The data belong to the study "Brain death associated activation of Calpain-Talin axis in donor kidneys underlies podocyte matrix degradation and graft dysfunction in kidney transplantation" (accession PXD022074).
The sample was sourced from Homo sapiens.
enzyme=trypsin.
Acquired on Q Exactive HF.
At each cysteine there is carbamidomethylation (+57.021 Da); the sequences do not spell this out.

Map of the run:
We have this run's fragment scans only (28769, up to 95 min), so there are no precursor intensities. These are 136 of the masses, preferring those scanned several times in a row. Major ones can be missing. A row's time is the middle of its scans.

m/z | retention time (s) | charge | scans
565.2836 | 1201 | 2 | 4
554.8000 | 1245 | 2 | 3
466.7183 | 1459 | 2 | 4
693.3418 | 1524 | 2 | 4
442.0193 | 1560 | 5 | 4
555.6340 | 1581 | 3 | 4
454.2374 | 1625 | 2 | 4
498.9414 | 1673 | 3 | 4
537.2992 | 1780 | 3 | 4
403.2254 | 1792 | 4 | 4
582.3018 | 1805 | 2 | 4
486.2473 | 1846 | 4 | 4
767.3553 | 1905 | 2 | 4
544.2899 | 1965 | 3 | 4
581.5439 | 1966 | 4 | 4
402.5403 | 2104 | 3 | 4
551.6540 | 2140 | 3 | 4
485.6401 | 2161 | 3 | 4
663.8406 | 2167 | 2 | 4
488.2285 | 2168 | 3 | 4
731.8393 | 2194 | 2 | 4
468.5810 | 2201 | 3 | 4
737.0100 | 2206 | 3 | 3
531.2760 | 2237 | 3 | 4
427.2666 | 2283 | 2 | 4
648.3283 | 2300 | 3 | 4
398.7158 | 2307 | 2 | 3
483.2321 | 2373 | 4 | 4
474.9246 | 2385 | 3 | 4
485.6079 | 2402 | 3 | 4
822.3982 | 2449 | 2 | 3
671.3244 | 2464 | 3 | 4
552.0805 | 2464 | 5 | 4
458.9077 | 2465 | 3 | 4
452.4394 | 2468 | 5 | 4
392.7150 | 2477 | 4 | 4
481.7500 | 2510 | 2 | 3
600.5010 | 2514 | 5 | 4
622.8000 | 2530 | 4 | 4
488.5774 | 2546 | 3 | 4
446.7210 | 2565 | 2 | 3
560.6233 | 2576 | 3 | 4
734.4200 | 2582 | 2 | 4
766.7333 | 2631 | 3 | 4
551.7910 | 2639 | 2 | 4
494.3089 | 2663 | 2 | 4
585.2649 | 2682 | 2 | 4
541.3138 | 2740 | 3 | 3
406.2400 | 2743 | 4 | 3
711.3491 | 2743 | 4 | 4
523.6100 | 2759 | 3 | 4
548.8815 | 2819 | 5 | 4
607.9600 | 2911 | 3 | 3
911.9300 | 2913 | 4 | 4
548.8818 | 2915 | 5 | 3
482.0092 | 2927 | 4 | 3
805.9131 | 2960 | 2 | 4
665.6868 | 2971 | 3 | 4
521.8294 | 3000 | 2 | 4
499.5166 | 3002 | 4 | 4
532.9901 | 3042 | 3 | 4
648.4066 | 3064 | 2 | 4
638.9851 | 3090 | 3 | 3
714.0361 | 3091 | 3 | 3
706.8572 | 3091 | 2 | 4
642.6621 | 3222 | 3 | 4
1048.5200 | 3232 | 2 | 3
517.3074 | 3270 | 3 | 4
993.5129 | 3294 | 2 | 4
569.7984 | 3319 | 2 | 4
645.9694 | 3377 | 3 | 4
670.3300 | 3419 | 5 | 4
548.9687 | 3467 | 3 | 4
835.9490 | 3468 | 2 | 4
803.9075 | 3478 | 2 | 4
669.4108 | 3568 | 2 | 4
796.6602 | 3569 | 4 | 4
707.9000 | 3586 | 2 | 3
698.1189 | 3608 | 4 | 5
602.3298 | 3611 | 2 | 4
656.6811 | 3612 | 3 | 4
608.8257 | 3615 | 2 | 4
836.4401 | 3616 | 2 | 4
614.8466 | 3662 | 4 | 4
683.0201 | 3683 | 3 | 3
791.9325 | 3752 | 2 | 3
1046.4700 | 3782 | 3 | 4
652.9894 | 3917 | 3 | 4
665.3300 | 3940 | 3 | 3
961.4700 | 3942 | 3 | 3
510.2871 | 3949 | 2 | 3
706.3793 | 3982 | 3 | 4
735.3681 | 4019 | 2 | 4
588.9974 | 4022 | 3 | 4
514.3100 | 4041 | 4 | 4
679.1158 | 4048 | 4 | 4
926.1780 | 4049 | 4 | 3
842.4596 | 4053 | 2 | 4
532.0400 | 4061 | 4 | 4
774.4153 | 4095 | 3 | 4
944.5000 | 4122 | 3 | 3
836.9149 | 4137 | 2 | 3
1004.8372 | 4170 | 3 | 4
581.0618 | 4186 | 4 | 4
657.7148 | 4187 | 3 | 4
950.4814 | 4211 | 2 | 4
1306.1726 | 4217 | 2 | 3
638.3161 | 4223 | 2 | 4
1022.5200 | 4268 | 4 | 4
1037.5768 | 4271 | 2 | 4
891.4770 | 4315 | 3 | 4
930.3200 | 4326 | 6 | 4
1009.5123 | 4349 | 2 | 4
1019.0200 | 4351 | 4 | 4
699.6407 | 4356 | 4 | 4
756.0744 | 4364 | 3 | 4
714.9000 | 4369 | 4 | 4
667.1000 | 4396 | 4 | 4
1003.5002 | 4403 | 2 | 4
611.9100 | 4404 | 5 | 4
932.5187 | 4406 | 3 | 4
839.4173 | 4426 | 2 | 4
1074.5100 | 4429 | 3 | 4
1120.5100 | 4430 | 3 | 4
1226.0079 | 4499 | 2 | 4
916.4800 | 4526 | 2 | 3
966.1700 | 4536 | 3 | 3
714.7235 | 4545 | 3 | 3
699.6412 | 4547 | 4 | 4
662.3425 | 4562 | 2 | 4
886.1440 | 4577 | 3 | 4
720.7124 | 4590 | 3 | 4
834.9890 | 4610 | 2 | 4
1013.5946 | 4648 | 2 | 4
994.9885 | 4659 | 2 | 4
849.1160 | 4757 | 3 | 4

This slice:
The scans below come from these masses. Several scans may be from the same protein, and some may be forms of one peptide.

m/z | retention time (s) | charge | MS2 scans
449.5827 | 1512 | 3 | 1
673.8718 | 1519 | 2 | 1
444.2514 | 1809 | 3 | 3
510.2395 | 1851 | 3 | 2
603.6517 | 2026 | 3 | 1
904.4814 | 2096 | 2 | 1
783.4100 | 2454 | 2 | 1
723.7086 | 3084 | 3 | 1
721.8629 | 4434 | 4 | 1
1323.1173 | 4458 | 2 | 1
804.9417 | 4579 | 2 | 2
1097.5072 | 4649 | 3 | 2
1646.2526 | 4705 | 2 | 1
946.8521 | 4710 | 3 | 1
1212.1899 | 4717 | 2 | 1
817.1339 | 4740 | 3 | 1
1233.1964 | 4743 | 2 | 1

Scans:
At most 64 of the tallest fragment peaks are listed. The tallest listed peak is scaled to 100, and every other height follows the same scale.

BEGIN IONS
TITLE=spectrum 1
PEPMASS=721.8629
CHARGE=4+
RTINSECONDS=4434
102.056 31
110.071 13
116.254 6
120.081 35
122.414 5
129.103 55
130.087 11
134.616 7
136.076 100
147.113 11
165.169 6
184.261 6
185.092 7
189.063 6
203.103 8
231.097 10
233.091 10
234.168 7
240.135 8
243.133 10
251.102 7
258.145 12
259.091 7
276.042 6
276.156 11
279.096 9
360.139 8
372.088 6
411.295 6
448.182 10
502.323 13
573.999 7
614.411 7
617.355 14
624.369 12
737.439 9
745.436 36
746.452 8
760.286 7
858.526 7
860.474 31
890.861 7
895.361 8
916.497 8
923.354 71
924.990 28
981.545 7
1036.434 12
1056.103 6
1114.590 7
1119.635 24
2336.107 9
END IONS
Identified fragments: 147.113 = y1 +K, 276.156 = y2 +E, 502.323 = y4 +LL, 617.355 = y5 +D, 745.436 = y6 +K, 858.526 = y7 +L, 1119.635 = y9 +NF, 624.369 = y10(2+) +K, 860.474 = y14(2+), 573.999 = y14(3+), 924.990 = y15(2+) +E, 981.545 = y16(2+) +I, 279.096 = b2 +YD, 360.139 = b6(2+), 923.354 = b8 +GF, 1036.434 = b9 +I, 129.103 = y1-18, 130.087 = y1-17, 258.145 = y2-18, 916.497 = y15-17(2+), 251.102 = a2, 895.361 = a8, 203.103 = int. ET-28, 231.097 = int. ET, 243.133 = int. IE, 259.091 = int. EE, 102.056 = immonium E, 110.071 = immonium H, 120.081 = immonium F, 136.076 = immonium Y
Putative peptide: YDTDHSGFIETEELKNFLKDLLEK
How sure: very strong, 99%
From: Calbindin (CALB1, P05937)

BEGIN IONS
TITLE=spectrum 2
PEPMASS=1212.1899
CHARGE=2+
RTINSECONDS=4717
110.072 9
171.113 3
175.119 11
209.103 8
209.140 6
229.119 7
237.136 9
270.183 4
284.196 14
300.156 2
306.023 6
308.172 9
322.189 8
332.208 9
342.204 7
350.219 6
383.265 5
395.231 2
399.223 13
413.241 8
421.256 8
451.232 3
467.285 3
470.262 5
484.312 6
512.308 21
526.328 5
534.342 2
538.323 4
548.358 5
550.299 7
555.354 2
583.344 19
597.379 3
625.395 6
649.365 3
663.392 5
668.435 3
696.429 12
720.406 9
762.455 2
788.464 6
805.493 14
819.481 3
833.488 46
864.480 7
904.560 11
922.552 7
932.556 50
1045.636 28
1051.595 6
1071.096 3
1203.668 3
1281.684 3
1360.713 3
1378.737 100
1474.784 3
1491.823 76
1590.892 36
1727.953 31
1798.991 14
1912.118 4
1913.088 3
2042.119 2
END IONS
Identified fragments: 175.119 = y1 +R, 322.189 = y2 +F, 548.358 = y4 +LL, 922.552 = y7 +NFL, 1051.595 = y8 +E, 1281.684 = y10 +TE, 1378.737 = y11 +P, 1491.823 = y12 +L, 1590.892 = y13 +V, 1727.953 = y14 +H, 864.480 = y14(2+), 1798.991 = y15 +A, 171.113 = b2 +IG, 284.196 = b3 +I, 383.265 = b4 +V, 512.308 = b5 +E, 625.395 = b6 +L, 696.429 = b7 +A, 833.488 = b8 +H, 932.556 = b9 +V, 1045.636 = b10 +L, 1474.784 = y12-17, 484.312 = a5, 668.435 = a7, 805.493 = a8, 904.560 = a9, 1203.668 = parent-17(2+), 209.103 = int. AH, 209.140 = int. HV-28, 229.119 = int. VE, 237.136 = int. HV, 270.183 = int. GIV, 308.172 = int. AHV, 342.204 = int. IVE, 350.219 = int. HVL, 399.223 = int. GIVE, 413.241 = int. VELA, 421.256 = int. LAHV, 451.232 = int. ELAH, 110.072 = immonium H
Putative peptide: IGIVELAHVLPTEENFLLLFR
How sure: very strong, 99%
From: Calbindin (CALB1, P05937)

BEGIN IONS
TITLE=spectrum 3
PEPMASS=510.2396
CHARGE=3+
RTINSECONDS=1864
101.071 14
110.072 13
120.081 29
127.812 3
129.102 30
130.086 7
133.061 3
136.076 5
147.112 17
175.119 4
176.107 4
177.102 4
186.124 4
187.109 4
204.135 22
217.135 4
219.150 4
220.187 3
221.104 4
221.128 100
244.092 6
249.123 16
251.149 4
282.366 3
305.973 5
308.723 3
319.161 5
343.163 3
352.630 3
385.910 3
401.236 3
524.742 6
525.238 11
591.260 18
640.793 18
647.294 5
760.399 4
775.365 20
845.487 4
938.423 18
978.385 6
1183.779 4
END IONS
Identified fragments: 147.112 = y1 +K, 204.135 = y2 +G, 319.161 = y3 +D, 775.365 = y7, 938.423 = y8 +Y, 591.260 = y10(2+) +DQ, 640.793 = y11(2+) +V, 249.123 = b2 +TF, 129.102 = y1-18, 130.086 = y1-17, 186.124 = y2-18, 187.109 = y2-17, 524.742 = y9-18(2+), 525.238 = y9-17(2+), 221.128 = a2, 244.092 = int. DQ, 343.163 = int. VDQ, 101.071 = immonium Q, 120.081 = immonium F, 136.076 = immonium Y
Putative peptide: TFVDQYGQRDDGK
How sure: very strong, 99%
From: Calbindin (CALB1, P05937)

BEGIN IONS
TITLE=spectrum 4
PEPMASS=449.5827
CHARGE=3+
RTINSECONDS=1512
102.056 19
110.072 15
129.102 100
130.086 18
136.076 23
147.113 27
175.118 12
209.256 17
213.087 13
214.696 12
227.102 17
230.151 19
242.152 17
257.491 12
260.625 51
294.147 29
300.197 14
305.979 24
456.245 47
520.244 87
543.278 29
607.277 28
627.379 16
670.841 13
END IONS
Identified fragments: 147.113 = y1 +K, 294.147 = y2 +M(+15.99), 520.244 = y4 +PE, 260.625 = y4(2+), 607.277 = y5 +S, 129.102 = b2(2+) +KK, 627.379 = b6, 130.086 = y1-17, 230.151 = y2-64, 456.245 = y4-64, 543.278 = y5-64, 227.102 = int. PE, 242.152 = int. AGL, 102.056 = immonium E
Putative peptide: KKAGLELSPEM(+15.99)K
How sure: very strong, 99%
From: Calbindin (CALB1, P05937)

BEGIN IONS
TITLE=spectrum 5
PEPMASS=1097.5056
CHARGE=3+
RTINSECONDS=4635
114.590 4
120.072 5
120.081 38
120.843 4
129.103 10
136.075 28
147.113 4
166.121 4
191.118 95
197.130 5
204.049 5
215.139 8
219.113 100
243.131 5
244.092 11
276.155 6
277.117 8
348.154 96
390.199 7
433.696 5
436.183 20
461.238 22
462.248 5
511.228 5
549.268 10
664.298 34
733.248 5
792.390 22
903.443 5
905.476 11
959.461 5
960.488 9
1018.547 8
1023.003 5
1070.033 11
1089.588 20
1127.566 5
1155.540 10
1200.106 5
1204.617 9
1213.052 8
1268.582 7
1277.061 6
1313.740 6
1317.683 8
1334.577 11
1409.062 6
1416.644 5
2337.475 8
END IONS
Identified fragments: 147.113 = y1 +K, 276.155 = y2 +E, 436.183 = y3 +C, 549.268 = y4 +L, 664.298 = y5 +D, 792.390 = y6 +K, 905.476 = y7 +L, 1018.547 = y8 +L, 1089.588 = y9 +A, 1204.617 = y10 +D, 1317.683 = y11 +L, 959.461 = y16(2+), 219.113 = b2 +AF, 348.154 = b3 +E, 461.238 = b4 +L, 129.103 = y1-18, 191.118 = a2, 215.139 = int. EL-28, 243.131 = int. EL, 244.092 = int. DQ, 277.117 = int. FE, 390.199 = int. FEL, 120.081 = immonium F, 136.075 = immonium Y
Putative peptide: AFELYDQDGNGYIDENELDALLKDLCEK
How sure: very strong, 99%
From: Calbindin (CALB1, P05937)

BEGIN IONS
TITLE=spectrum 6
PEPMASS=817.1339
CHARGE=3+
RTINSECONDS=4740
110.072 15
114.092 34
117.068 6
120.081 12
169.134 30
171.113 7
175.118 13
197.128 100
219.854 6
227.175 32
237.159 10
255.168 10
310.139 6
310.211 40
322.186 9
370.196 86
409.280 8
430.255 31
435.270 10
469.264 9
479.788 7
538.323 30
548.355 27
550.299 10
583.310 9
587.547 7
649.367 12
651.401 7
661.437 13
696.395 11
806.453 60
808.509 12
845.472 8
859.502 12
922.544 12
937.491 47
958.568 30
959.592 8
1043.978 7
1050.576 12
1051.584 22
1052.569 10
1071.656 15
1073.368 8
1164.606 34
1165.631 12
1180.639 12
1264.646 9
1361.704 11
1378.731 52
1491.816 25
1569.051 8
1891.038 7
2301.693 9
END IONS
Relative to scan 2, this peptide measures about 26.01 Da heavier. Shared peaks include scan 2's y1, y2, y4, y7, y8, y11 and y12. Shifted by that mass: that scan's b2 to 197.128, b3 to 310.211, b4 to 409.280, b5 to 538.323, b6 to 651.401.
Identified fragments: 175.118 = y1 +R, 322.186 = y2 +F, 435.270 = y3 +L, 548.355 = y4 +L, 661.437 = y5 +L, 808.509 = y6 +F, 922.544 = y7 +N, 1051.584 = y8 +E, 1180.639 = y9 +E, 1378.731 = y11 +PT, 1491.816 = y12 +L, 197.128 = b2 +(+26.02)-IG, 310.211 = b3 +I, 409.280 = b4 +V, 538.323 = b5 +E, 651.401 = b6 +L, 859.502 = b8 +AH, 430.255 = b8(2+), 958.568 = b9 +V, 479.788 = b9(2+), 1071.656 = b10 +L, 1264.646 = y10-17, 1361.704 = y11-17, 169.134 = a2, 171.113 = int. GI, 227.175 = int. LL, 110.072 = immonium H, 120.081 = immonium F
Putative peptide: (+26.02)-IGIVELAHVLPTEENFLLLFR
How sure: strong, 85%
From: Calbindin (CALB1, P05937)

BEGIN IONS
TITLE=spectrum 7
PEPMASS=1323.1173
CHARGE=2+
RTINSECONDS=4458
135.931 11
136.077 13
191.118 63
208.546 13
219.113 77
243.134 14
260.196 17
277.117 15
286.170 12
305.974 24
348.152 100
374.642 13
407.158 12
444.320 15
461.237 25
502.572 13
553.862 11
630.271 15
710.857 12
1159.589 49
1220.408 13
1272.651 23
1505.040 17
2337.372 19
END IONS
Compared with scan 5, this peptide measures about 645.27 Da lighter. Shared peaks include scan 5's b2, b3 and b4. Shifted by that mass: that scan's y7 to 260.196 (y2 here), y9 to 444.320 (y4 here).
Identified fragments: 260.196 = y2 +LK, 444.320 = y4 +AL, 1159.589 = y10, 1272.651 = y11 +I, 219.113 = b2 +AF, 348.152 = b3 +E, 461.237 = b4 +L, 191.118 = a2, 243.134 = int. EL, 277.117 = int. FE, 407.158 = int. YDQ, 136.077 = immonium Y
Putative peptide: AFELYDQDGNGYIDENELDALLK
How sure: strong, 90%
From: Calbindin (CALB1, P05937)

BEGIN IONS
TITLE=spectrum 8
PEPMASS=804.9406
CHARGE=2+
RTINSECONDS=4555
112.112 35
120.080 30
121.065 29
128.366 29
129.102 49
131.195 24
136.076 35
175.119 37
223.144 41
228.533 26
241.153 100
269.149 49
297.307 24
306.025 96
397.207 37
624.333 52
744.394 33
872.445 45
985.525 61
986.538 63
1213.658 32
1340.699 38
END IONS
Identified fragments: 175.119 = y1 +R, 744.394 = y6, 872.445 = y7 +Q, 985.525 = y8 +I, 269.149 = b2 +(+26.02)-EL, 397.207 = b3 +Q, 624.333 = b5 +NL, 241.153 = a2
Putative peptide: (+26.02)-ELQNLIQELQQAR
How sure: strong, 90%
From: Calbindin (CALB1, P05937)

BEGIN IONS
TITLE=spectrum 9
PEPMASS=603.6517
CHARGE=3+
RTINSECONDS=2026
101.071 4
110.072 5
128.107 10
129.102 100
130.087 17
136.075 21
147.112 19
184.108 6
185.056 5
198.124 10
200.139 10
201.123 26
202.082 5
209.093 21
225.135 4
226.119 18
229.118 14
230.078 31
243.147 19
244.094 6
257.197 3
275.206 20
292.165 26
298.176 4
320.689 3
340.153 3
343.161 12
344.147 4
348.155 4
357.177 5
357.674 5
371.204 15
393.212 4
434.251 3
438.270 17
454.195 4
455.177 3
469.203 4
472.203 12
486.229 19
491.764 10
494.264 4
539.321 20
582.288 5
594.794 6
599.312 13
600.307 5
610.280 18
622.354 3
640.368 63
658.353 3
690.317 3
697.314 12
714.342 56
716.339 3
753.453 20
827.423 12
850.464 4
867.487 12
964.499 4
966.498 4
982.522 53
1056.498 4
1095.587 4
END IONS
Identified fragments: 147.112 = y1 +K, 275.206 = y2 +K, 438.270 = y3 +Y, 539.321 = y4 +T, 640.368 = y5 +T, 320.689 = y5(2+), 753.453 = y6 +I, 867.487 = y7 +N, 434.251 = y7(2+), 982.522 = y8 +N(+0.98), 491.764 = y8(2+), 1095.587 = y9 +I, 243.147 = b2 +NK, 371.204 = b3 +Q, 486.229 = b4 +D, 599.312 = b5 +L, 714.342 = b6 +D, 357.674 = b6(2+), 827.423 = b7 +I, 1056.498 = b9 +N(+0.98)N, 129.102 = y1-18, 130.087 = y1-17, 257.197 = y2-18, 622.354 = y5-18, 850.464 = y7-17, 964.499 = y8-18, 225.135 = b2-18, 226.119 = b2-17, 469.203 = b4-17, 582.288 = b5-17, 697.314 = b6-17, 201.123 = int. DL-28, 202.082 = int. N(+0.98)N-28, 229.118 = int. DL, 230.078 = int. N(+0.98)N, 244.094 = int. QD, 292.165 = int. YK, 343.161 = int. IN(+0.98)N, 344.147 = int. DLD, 357.177 = int. QDL, 393.212 = int. TYK, 472.203 = int. QDLD, 494.264 = int. TTYK, 101.071 = immonium Q, 136.075 = immonium Y
Putative peptide: NKQDLDIN(+0.98)NITTYKK
How sure: very strong, 98%
From: Calbindin (CALB1, P05937)

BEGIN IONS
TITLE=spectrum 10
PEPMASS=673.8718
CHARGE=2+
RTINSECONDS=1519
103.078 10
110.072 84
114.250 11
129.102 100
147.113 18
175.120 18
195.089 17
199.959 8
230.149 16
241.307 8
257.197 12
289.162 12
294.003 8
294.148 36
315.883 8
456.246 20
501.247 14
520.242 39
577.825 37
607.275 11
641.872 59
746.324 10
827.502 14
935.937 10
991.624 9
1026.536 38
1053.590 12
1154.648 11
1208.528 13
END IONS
Same neutral mass as scan 4, at another charge and at about the same time. The peaks in common include that scan's y1, y2, y4 and y5.
Identified fragments: 147.113 = y1 +K, 294.148 = y2 +M(+15.99), 520.242 = y4 +PE, 607.275 = y5 +S, 257.197 = b2 +KK, 827.502 = b8, 1053.590 = b10 +PE, 129.102 = y1-18, 230.149 = y2-64, 456.246 = y4-64, 501.247 = y9-18(2+), 641.872 = parent-64(2+)
Putative peptide: KKAGLELSPEM(+15.99)K
How sure: strong, 90%
From: Calbindin (CALB1, P05937)

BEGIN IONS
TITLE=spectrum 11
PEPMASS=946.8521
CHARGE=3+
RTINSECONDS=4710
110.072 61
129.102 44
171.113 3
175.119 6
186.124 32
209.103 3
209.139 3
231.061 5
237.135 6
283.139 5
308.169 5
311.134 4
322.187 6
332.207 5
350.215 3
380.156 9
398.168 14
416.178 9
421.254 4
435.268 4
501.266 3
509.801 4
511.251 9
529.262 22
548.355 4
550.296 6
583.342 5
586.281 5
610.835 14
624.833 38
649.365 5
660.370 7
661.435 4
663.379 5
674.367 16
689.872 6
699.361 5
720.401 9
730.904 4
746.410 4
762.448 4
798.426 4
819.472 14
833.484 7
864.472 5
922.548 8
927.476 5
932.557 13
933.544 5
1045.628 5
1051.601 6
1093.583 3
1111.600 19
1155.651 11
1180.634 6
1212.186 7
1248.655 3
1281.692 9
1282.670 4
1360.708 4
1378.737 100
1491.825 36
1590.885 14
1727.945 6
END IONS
Relative to scan 2, the neutral mass is about 415.17 Da heavier. The peaks in common include that scan's y7, y8, y10, y11, y12, y13, y14 and y14(2+). Moved by the same mass: that scan's b2 to 586.281 (b6 here), b3 to 699.361 (b7 here), b4 to 798.426 (b8 here), b5 to 927.476 (b9 here), b7 to 1111.600 (b11 here).
Identified fragments: 175.119 = y1 +R, 322.187 = y2 +F, 435.268 = y3 +L, 548.355 = y4 +L, 661.435 = y5 +L, 922.548 = y7 +NF, 1051.601 = y8 +E, 1180.634 = y9 +E, 1281.692 = y10 +T, 1378.737 = y11 +P, 689.872 = y11(2+), 1491.825 = y12 +L, 746.410 = y12(2+), 1590.885 = y13 +V, 1727.945 = y14 +H, 864.472 = y14(2+), 1155.651 = y20(2+), 1212.186 = y21(2+) +I, 231.061 = b2 +DD, 416.178 = b4 +GK, 529.262 = b5 +I, 586.281 = b6 +G, 699.361 = b7 +I, 798.426 = b8 +V, 927.476 = b9 +E, 1111.600 = b11 +LA, 1248.655 = b12 +H, 624.833 = b12(2+), 674.367 = b13(2+) +V, 730.904 = b14(2+) +L, 1360.708 = y11-18, 398.168 = b4-18, 511.251 = b5-18, 1093.583 = b11-18, 501.266 = a5, 171.113 = int. IG, 186.124 = int. GK, 209.103 = int. AH, 209.139 = int. HV-28, 237.135 = int. HV, 308.169 = int. AHV, 350.215 = int. HVL, 421.254 = int. LAHV, 110.072 = immonium H
Putative peptide: DDGKIGIVELAHVLPTEENFLLLFR
How sure: very strong, 99%
From: Calbindin (CALB1, P05937)

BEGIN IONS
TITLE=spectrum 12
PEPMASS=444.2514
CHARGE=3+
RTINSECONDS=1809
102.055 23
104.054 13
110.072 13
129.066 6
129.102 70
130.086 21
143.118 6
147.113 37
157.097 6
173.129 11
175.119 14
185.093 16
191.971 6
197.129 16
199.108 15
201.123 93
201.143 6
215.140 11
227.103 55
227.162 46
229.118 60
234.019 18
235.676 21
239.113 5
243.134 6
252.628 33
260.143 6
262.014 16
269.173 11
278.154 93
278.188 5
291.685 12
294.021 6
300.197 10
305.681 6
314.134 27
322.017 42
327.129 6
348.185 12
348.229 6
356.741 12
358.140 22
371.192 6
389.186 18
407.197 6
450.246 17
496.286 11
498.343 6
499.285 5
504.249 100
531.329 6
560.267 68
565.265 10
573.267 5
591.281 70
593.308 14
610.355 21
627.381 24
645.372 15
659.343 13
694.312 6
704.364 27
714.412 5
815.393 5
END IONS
Compared with scan 4, the neutral mass is about 15.99 Da lighter. Recurring here: that scan's b2(2+), b6 and y1. Shifted by that mass, divided by the ion's charge: that scan's y2 to 278.154, y4 to 504.249, y4(2+) to 252.628, y5 to 591.281.
Identified fragments: 147.113 = y1 +K, 278.154 = y2 +M, 407.197 = y3 +E, 504.249 = y4 +P, 252.628 = y4(2+), 591.281 = y5 +S, 704.364 = y6 +L, 129.102 = b2(2+) +KK, 498.343 = b5 +AGL, 627.381 = b6 +E, 130.086 = y1-17, 260.143 = y2-18, 389.186 = y3-18, 573.267 = y5-18, 815.393 = y7-18, 593.308 = y11-17(2+), 610.355 = b6-17, 305.681 = b6-17(2+), 129.066 = int. AG, 157.097 = int. SP-28, 173.129 = int. LS-28, 185.093 = int. SP, 199.108 = int. PE-28, 201.123 = int. LS, 215.140 = int. LE-28, 227.103 = int. PE, 243.134 = int. LE, 314.134 = int. SPE, 371.192 = int. AGLE, 102.055 = immonium E, 104.054 = immonium M
Putative peptide: KKAGLELSPEMK
How sure: very strong, 99%
From: Calbindin (CALB1, P05937)

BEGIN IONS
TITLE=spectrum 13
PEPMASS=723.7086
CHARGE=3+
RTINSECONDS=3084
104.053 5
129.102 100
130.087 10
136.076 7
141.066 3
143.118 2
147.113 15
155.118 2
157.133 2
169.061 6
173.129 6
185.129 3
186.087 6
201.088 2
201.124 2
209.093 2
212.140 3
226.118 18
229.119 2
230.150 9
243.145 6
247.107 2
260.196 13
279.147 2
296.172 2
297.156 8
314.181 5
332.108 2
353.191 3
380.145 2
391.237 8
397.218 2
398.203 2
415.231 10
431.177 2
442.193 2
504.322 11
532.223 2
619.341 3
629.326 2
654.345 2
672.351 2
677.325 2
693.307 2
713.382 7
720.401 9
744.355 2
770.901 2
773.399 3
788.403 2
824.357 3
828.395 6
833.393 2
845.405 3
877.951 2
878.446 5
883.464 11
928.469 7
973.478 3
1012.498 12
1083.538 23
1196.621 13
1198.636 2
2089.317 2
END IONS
Identified fragments: 147.113 = y1 +K, 260.196 = y2 +L, 391.237 = y3 +M, 504.322 = y4 +L, 619.341 = y5 +D, 720.401 = y6 +T, 883.464 = y7 +Y, 1012.498 = y8 +E, 1083.538 = y9 +A, 1196.621 = y10 +L, 713.382 = y12(2+) +TK, 770.901 = y13(2+) +D, 877.951 = y15(2+) +VD, 928.469 = y16(2+) +T, 186.087 = b2 +AN, 314.181 = b3 +K, 415.231 = b4 +T, 629.326 = b6 +VD, 744.355 = b7 +D, 845.405 = b8 +T, 973.478 = b9 +K, 833.393 = b15(2+), 129.102 = y1-18, 130.087 = y1-17, 654.345 = y11-17(2+), 169.061 = b2-17, 296.172 = b3-18, 297.156 = b3-17, 397.218 = b4-18, 398.203 = b4-17, 157.133 = int. LA-28, 173.129 = int. TV-28, 185.129 = int. LA, 201.088 = int. AE, 201.124 = int. TV, 212.140 = int. KT-18, 229.119 = int. DL, 230.150 = int. KT, 243.145 = int. NK, 332.108 = int. DDT, 380.145 = int. YTD, 431.177 = int. TVDD, 104.053 = immonium M, 136.076 = immonium Y
Putative peptide: ANKTVDDTKLAEYTDLMLK
How sure: very strong, 99%
From: Calbindin (CALB1, P05937)

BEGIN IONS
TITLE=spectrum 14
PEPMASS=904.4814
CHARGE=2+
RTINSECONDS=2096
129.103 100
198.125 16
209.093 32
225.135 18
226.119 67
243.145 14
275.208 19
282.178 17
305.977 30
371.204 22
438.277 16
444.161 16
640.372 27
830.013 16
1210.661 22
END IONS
Relative to scan 9, the neutral mass is about 0.99 Da lighter. Shared peaks include scan 9's b2, b3, y2, y3 and y5.
Identified fragments: 275.208 = y2 +KK, 438.277 = y3 +Y, 640.372 = y5 +TT, 243.145 = b2 +NK, 371.204 = b3 +Q, 129.103 = y1-18, 225.135 = b2-18, 226.119 = b2-17
Putative peptide: NKQDLDINNITTYKK
How sure: strong, 90%
From: Calbindin (CALB1, P05937)

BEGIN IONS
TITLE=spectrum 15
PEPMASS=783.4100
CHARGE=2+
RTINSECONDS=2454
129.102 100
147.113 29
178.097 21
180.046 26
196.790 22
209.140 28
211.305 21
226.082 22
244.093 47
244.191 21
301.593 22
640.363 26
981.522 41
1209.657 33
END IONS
Identified fragments: 147.113 = y1 +K, 640.363 = y5, 981.522 = y8 +NNI, 1209.657 = y10 +DI, 244.093 = b2 +QD, 129.102 = y1-18, 226.082 = b2-18
Putative peptide: QDLDINNITTYKK
How sure: strong, 90%
From: Calbindin (CALB1, P05937)

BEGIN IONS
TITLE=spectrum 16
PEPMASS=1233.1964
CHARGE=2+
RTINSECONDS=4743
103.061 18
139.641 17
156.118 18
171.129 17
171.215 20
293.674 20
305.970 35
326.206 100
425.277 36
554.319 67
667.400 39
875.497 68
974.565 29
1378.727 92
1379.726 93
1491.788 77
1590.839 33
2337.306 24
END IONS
Identified fragments: 1378.727 = y11, 326.206 = b3 +(+42.01)-IGI, 425.277 = b4 +V, 554.319 = b5 +E, 667.400 = b6 +L, 875.497 = b8 +AH, 974.565 = b9 +V, 1379.726 = y11 iso1
Putative peptide: (+42.01)-IGIVELAHVLPTEENFLLLFR
How sure: weak, 40%
From: Calbindin (CALB1, P05937), if the peptide is right

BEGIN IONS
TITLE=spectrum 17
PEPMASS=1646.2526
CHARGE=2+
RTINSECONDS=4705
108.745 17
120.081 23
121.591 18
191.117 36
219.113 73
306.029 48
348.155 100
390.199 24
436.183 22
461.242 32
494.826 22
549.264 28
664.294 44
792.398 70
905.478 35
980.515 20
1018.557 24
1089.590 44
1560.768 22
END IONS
Against scan 5, the neutral mass is about 1.00 Da heavier. The peaks in common include that scan's b4, y3, y4, y5, y6, y7, y8 and y9.
Identified fragments: 436.183 = y3 +CEK, 549.264 = y4 +L, 664.294 = y5 +D, 792.398 = y6 +K, 905.478 = y7 +L, 1018.557 = y8 +L, 1089.590 = y9 +A, 1560.768 = y13, 219.113 = b2 +AF, 348.155 = b3 +E, 461.242 = b4 +L, 191.117 = a2, 390.199 = int. FEL, 120.081 = immonium F
Putative peptide: AFELYDQDGN(+0.98)GYIDENELDALLKDLCEK
How sure: weak, 55%
Alternatives: AFELYDQDGNGYIDENELDALLKDLCEK picked at isotope +1 - very weak, 25%; AFELYDQDGNGYIDEN(+0.98)ELDALLKDLCEK - very weak, 5%
From: Calbindin (CALB1, P05937)

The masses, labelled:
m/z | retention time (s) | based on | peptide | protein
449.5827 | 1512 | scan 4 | KKAGLELSPEM(+15.99)K | CALB1
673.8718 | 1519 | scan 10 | KKAGLELSPEM(+15.99)K | CALB1
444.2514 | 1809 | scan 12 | KKAGLELSPEMK | CALB1
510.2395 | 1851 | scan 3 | TFVDQYGQRDDGK | CALB1
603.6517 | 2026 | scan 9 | NKQDLDIN(+0.98)NITTYKK | CALB1
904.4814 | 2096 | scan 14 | NKQDLDINNITTYKK | CALB1
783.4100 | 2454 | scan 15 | QDLDINNITTYKK | CALB1
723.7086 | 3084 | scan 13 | ANKTVDDTKLAEYTDLMLK | CALB1
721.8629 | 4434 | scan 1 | YDTDHSGFIETEELKNFLKDLLEK | CALB1
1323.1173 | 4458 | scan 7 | AFELYDQDGNGYIDENELDALLK | CALB1
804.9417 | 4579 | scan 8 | (+26.02)-ELQNLIQELQQAR | CALB1
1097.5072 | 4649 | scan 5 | AFELYDQDGNGYIDENELDALLKDLCEK | CALB1
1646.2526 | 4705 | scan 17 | AFELYDQDGN(+0.98)GYIDENELDALLKDLCEK (uncertain) | CALB1
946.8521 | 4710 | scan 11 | DDGKIGIVELAHVLPTEENFLLLFR | CALB1
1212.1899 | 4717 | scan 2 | IGIVELAHVLPTEENFLLLFR | CALB1
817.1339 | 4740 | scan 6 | (+26.02)-IGIVELAHVLPTEENFLLLFR | CALB1
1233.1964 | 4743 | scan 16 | (+42.01)-IGIVELAHVLPTEENFLLLFR (only a guess) | CALB1, if the peptide is right

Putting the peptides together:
- Scans 1, 2, 3, 4, 5, 6, 7, 8, 9, 10, 11, 12, 13, 14, 15 and 17: 11 peptides of Calbindin (CALB1, P05937). These scans cover residues 35-93, 110-152 and 194-236 of its 261 residues. Scan 16 may belong here too.